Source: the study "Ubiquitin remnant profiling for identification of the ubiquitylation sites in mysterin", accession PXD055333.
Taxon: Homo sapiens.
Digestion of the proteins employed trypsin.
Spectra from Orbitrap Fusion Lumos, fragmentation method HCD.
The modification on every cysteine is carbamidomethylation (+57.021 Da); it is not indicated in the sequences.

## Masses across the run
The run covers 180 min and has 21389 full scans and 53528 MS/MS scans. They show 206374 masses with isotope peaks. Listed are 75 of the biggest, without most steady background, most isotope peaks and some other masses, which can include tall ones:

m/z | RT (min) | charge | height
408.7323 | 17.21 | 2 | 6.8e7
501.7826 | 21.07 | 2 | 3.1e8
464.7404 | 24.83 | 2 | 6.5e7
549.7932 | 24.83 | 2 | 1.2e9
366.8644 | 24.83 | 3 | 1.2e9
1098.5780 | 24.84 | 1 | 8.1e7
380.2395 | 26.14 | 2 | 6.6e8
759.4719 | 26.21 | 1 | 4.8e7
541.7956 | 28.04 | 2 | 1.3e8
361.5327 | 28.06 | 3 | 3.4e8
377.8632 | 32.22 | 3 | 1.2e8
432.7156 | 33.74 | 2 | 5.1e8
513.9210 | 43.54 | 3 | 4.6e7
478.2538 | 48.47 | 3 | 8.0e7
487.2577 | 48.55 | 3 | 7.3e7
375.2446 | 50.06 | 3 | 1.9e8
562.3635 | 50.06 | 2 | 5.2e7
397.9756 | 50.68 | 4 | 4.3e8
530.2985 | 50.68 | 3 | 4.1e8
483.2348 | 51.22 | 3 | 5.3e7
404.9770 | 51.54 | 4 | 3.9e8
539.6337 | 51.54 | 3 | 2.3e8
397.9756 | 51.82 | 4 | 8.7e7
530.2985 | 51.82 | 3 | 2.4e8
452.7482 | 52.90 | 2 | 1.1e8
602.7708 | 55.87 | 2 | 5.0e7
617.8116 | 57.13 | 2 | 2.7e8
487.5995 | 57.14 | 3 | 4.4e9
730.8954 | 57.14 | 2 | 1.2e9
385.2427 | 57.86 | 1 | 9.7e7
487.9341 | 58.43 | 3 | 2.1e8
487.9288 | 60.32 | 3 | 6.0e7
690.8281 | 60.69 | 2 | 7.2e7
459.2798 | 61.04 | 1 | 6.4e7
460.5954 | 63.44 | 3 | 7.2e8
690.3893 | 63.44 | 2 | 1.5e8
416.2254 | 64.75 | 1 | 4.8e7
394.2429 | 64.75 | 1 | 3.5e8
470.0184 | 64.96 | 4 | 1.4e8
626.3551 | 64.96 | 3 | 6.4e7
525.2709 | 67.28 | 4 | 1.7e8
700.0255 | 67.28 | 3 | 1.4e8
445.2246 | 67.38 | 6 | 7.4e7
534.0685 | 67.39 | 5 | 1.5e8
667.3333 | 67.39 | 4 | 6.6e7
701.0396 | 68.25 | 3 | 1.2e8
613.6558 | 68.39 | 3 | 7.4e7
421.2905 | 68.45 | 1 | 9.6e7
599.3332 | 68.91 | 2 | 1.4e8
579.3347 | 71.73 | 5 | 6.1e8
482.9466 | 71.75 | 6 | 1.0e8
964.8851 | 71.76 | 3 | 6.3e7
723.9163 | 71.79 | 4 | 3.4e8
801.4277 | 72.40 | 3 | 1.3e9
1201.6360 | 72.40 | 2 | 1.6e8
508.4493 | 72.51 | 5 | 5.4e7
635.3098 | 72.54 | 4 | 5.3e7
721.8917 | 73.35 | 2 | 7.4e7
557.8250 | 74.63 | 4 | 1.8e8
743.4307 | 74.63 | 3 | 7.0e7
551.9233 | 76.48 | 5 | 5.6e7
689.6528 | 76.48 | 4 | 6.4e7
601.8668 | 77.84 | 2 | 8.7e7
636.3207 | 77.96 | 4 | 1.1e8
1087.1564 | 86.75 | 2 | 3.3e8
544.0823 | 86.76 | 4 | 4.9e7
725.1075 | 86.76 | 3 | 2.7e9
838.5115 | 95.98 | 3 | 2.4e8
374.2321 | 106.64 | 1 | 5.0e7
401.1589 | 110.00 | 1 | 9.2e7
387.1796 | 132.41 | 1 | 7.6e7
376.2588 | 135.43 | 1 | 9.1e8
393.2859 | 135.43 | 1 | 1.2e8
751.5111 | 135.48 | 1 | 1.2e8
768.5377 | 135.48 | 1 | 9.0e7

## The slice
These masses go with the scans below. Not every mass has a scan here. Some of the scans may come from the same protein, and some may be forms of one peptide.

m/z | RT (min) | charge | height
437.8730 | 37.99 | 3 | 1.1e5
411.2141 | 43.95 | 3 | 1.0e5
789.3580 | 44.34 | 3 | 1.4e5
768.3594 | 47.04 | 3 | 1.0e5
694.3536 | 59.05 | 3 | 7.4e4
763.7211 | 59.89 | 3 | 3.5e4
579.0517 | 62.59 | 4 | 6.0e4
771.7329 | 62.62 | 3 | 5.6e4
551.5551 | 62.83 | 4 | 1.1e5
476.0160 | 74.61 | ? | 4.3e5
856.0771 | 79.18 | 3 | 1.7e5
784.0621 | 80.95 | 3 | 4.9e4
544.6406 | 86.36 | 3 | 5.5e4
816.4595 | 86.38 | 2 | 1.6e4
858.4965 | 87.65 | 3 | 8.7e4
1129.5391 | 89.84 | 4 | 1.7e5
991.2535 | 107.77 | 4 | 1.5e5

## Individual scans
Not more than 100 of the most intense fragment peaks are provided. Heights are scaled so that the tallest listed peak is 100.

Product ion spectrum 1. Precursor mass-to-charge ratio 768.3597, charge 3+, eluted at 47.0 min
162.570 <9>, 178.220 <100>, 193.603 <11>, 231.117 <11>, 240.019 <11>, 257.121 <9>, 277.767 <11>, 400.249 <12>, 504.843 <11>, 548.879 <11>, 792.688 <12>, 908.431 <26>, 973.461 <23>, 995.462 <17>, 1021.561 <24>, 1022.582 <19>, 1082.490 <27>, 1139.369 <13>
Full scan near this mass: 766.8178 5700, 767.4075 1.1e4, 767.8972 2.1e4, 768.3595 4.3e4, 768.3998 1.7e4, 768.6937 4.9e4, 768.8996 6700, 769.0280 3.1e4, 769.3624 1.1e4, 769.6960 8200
Fragment assignments:
y9	908.431
y10	995.462
y11	1082.490
b8	973.461
y4-NH3++	231.117
Plausible peptides:
- TK(gg)SENGLEFTSSGSANTETTK [tentative]
Source protein: Non-selective voltage-gated ion channel VDAC1 (VDAC1, P21796), if the peptide is right

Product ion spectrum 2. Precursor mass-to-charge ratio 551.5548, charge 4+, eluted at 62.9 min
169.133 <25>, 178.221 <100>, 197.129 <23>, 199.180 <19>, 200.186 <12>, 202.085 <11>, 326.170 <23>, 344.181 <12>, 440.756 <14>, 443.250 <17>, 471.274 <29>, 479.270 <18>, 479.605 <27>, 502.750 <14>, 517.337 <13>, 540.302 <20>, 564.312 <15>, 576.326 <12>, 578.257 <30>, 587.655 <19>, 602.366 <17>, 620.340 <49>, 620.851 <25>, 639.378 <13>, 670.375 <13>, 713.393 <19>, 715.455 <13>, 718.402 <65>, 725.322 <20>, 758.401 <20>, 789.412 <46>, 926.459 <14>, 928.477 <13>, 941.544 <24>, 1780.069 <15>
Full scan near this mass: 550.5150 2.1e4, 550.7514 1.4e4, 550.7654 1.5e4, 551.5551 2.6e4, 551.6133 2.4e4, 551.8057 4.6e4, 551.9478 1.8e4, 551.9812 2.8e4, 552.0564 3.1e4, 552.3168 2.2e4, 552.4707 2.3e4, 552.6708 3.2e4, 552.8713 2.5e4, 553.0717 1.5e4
Fragment assignments:
y6	789.412
y7	926.459
y10++	620.340
y12++	718.402
y12+++	479.270
y15+++	587.655
b3	344.181
b4	443.250
b5	540.302
b6	639.378
b2-H2O	197.129
b3-H2O	326.170
y12+++ M+1	479.605
Plausible peptides:
- LTEVPVEPVLTVHPESK(gg)SK [fair]
- LTEVPVEPVLTVHPESKSK(gg) [speculative]
The doubt is over which residue is modified.
Source protein: Pinin (PNN, Q9H307)

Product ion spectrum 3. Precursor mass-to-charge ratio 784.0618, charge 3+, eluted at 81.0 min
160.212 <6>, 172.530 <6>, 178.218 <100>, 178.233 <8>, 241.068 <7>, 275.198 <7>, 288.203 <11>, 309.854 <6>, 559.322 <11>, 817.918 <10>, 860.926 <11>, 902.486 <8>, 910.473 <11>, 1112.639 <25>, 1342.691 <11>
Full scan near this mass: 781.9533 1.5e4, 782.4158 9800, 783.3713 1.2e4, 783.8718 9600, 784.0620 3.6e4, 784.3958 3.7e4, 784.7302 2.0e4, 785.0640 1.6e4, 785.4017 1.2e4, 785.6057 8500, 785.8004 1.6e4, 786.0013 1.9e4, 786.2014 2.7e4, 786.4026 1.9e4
Fragment assignments:
y2	288.203
y5	559.322
y9	1112.639
y11	1342.691
y14++	860.926
Plausible peptides:
- GLSCLVSYQDDPLTK(gg)GVDLR [good]
Source protein: Signal transducer and activator of transcription 2 (STAT2, P52630)

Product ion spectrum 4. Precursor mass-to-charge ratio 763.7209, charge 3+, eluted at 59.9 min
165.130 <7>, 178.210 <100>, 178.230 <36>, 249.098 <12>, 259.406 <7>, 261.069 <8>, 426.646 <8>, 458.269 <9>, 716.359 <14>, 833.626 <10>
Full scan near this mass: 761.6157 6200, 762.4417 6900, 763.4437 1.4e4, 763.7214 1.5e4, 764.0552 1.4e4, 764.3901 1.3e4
Fragment assignments:
y6	716.359
b2	249.098
Plausible peptides:
- (pyro)-QHVIDGEK(gg)TIIQNPTDQQK [tentative]
Source protein: Proliferation-associated protein 2G4 (PA2G4, Q9UQ80), if the peptide is right

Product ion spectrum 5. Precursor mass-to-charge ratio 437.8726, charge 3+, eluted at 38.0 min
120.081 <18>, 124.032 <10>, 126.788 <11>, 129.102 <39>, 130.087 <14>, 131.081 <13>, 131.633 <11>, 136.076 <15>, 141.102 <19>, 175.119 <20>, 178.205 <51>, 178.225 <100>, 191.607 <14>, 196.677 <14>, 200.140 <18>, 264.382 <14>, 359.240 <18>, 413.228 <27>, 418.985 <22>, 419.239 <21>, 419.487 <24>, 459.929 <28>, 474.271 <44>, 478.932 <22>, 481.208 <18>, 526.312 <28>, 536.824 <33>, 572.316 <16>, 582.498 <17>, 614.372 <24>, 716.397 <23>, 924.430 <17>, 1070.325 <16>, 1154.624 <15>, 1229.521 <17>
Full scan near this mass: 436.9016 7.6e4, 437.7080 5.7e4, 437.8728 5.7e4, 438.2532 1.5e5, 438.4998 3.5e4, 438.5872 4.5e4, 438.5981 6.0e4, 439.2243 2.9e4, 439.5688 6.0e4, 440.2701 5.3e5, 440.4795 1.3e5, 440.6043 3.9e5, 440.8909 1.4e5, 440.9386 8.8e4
Fragment assignments: -
Plausible peptides: no peptide assigned

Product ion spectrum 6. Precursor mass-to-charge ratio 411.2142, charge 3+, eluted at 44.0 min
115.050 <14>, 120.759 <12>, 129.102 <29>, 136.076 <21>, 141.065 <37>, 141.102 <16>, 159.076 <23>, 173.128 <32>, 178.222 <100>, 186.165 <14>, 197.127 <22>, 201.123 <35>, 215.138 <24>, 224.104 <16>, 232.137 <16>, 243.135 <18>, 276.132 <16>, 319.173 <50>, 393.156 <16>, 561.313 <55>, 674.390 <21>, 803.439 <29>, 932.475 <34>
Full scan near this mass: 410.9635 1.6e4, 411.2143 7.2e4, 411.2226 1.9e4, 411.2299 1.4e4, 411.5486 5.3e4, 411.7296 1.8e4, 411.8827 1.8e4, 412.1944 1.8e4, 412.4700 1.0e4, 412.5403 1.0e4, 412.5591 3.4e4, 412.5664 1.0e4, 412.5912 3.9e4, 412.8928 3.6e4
Fragment assignments:
y2	232.137
y3	319.173
y4	561.313
y5	674.390
y6	803.439
y7	932.475
a2	159.076
Plausible peptides:
- ADIEEIK(gg)SGR [firm]
Source protein: Nucleobindin-2 (NUCB2, P80303)

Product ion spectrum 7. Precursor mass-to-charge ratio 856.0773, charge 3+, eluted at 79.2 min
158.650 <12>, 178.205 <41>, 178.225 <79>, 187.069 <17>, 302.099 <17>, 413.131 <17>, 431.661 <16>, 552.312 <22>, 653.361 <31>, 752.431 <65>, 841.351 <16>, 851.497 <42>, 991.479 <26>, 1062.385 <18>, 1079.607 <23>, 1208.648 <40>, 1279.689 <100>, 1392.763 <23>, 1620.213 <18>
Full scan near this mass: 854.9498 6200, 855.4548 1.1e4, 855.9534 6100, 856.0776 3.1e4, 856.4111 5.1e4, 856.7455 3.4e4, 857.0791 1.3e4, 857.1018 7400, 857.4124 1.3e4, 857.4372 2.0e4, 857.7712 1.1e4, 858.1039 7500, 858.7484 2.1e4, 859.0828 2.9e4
Fragment assignments:
y3	552.312
y4	653.361
y5	752.431
y6	851.497
y8	1079.607
y9	1208.648
y10	1279.689
y11	1392.763
b2	187.069
b4-H2O	413.131
int GED	302.099
Plausible peptides:
- (ac)-SGEDEQQEQTIAEDLVVTK(gg)YK [good]
Source protein: Proliferation-associated protein 2G4 (PA2G4, Q9UQ80)

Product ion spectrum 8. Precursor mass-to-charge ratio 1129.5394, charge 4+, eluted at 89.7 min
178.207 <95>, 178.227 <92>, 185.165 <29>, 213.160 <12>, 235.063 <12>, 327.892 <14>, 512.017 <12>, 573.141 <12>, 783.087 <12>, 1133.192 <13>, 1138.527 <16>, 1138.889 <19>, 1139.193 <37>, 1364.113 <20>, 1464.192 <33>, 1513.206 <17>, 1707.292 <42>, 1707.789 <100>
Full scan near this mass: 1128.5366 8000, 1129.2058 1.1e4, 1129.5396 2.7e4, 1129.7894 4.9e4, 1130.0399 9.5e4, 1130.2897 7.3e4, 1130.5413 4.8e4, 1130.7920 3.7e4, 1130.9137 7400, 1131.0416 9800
Fragment assignments: -
Plausible peptides: not identified

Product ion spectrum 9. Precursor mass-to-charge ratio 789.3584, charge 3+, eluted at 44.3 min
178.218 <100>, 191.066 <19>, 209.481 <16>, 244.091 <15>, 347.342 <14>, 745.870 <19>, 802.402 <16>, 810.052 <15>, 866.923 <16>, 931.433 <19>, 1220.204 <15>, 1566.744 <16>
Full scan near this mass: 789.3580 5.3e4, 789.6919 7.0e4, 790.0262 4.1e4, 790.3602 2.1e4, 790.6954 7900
Fragment assignments:
y2	191.066
b14++	745.870
b15++	802.402
b16++	866.923
b17++	931.433
y3-H2O	244.091
Plausible peptides:
- KASK(gg)TAENATSGETLEENEAGD [speculative]
- K(gg)ASKTAENATSGETLEENEAGD [speculative]
The doubt is over which residue is modified.
Source protein: Proliferation-associated protein 2G4 (PA2G4, Q9UQ80), if the peptide is right

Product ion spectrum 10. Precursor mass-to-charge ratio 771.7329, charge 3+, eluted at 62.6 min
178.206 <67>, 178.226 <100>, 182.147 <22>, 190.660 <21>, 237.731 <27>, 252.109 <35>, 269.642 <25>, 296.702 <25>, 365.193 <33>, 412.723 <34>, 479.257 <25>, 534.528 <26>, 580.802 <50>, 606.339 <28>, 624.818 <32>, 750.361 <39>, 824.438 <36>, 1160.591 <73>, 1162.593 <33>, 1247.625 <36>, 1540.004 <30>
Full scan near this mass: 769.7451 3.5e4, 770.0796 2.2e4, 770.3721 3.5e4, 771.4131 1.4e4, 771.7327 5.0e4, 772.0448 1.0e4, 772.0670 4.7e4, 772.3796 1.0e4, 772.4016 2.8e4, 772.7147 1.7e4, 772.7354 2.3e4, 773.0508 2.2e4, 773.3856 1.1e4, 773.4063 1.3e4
Fragment assignments:
y8	750.361
y11	1160.591
y11++	580.802
y12	1247.625
b2	252.109
b3	365.193
b5	606.339
b7	824.438
b7++	412.723
Plausible peptides:
- NHLLQFALESPAK(gg)SPASSSSK [good]
Source protein: E3 ubiquitin-protein ligase RAD18 (RAD18, Q9NS91)

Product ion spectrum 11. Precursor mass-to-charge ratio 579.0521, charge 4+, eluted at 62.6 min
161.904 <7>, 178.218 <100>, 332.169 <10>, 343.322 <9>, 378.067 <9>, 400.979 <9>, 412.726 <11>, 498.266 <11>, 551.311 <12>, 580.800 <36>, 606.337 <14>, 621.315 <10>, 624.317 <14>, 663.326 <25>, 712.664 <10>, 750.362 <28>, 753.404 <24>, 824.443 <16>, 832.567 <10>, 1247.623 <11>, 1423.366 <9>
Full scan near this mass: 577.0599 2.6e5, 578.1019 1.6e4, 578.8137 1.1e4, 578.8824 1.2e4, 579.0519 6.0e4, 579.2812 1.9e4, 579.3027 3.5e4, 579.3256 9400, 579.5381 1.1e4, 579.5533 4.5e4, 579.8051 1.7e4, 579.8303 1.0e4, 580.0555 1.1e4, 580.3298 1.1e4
The same neutral mass as scan 10, at another charge and at about the same time. The peaks in common include scan 10's b5, b7, b7++, y8, y11++ and y12.
Fragment assignments:
y7	663.326
y7++	332.169
y8	750.362
y11++	580.800
y12	1247.623
y12++	624.317
b5	606.337
b6	753.404
b7	824.443
b7++	412.726
int SPAK(gg)	498.266
Plausible peptides:
- NHLLQFALESPAK(gg)SPASSSSK [good]
Source protein: E3 ubiquitin-protein ligase RAD18 (RAD18, Q9NS91)

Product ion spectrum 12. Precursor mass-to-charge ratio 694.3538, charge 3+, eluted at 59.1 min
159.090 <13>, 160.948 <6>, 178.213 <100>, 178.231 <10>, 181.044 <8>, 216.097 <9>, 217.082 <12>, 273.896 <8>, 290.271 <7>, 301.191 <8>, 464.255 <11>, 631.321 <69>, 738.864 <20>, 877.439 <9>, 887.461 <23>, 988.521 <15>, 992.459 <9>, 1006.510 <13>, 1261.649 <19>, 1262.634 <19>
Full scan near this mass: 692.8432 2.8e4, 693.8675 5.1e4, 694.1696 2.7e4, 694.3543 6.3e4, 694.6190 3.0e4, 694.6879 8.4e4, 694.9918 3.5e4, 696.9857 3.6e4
Fragment assignments:
y8	1006.510
y11++	631.321
y14++	738.864
b3	216.097
Plausible peptides:
- AGSLYLSGAPGTGK(gg)TACLSR [tentative]
Source protein: Cell division control protein 6 homolog (CDC6, Q99741), if the peptide is right

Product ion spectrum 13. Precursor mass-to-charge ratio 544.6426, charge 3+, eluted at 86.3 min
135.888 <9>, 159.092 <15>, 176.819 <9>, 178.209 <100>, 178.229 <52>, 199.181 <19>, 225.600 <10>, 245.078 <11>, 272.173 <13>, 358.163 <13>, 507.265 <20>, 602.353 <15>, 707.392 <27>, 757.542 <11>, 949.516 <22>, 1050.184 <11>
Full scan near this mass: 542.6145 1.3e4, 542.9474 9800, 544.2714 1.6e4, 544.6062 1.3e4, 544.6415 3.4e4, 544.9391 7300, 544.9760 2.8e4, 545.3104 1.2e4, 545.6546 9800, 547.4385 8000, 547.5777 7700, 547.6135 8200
Fragment assignments:
y4	507.265
y6	707.392
y7	949.516
a2	199.181
int LDE	358.163
Plausible peptides:
- ILDELVK(gg)SLNFAR [good]
Source protein: E3 ubiquitin-protein ligase RAD18 (RAD18, Q9NS91)

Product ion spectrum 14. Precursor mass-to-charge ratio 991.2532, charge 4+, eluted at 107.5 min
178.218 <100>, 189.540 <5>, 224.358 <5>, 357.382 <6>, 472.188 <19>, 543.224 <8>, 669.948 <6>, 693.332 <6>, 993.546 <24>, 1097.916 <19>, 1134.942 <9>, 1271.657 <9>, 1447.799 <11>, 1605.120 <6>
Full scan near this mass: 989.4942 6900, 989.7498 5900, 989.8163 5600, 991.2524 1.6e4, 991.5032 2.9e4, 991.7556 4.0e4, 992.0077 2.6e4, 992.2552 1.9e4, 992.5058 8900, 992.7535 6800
Fragment assignments: -
Plausible peptides: unassigned

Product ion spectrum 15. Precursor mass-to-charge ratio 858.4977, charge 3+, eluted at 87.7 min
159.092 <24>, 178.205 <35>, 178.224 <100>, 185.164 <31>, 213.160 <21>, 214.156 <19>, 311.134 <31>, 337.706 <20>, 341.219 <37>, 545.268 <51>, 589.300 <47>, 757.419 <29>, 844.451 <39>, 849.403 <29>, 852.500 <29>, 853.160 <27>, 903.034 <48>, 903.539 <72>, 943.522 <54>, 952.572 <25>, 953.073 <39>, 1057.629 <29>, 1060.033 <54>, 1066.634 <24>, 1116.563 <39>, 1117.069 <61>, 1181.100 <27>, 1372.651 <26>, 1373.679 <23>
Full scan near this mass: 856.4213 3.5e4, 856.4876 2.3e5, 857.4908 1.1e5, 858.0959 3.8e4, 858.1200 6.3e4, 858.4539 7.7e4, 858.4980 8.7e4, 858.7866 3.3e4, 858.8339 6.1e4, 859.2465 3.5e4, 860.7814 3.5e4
Fragment assignments: -
Plausible peptides: unidentified

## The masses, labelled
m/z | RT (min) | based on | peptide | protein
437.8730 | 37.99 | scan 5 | unknown | -
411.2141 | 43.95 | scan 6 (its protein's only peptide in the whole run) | ADIEEIK(gg)SGR | NUCB2 (rests on one peptide)
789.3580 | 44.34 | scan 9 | KASK(gg)TAENATSGETLEENEAGD (only a guess) | PA2G4, if the peptide is right
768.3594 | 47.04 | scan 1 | TK(gg)SENGLEFTSSGSANTETTK (uncertain) | VDAC1, if the peptide is right
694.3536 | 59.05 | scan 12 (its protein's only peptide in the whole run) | AGSLYLSGAPGTGK(gg)TACLSR (uncertain) | CDC6, if the peptide is right (rests on one peptide)
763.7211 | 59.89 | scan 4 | (pyro)-QHVIDGEK(gg)TIIQNPTDQQK (uncertain) | PA2G4, if the peptide is right
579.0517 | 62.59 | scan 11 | NHLLQFALESPAK(gg)SPASSSSK | RAD18
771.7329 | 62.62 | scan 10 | NHLLQFALESPAK(gg)SPASSSSK | RAD18
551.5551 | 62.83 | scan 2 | LTEVPVEPVLTVHPESK(gg)SK (site uncertain) | PNN
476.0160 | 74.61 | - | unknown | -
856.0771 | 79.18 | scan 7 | (ac)-SGEDEQQEQTIAEDLVVTK(gg)YK | PA2G4
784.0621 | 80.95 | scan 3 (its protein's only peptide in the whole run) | GLSCLVSYQDDPLTK(gg)GVDLR | STAT2 (rests on one peptide)
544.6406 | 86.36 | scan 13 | ILDELVK(gg)SLNFAR | RAD18
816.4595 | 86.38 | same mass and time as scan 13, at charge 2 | ILDELVK(gg)SLNFAR | RAD18
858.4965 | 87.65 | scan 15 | unknown | -
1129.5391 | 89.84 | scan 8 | unknown | -
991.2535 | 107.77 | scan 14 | unknown | -

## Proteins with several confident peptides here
- Scans 10, 11 and 13: 2 peptides of E3 ubiquitin-protein ligase RAD18 (RAD18, Q9NS91). These scans cover residues 77-110 of its 495 residues.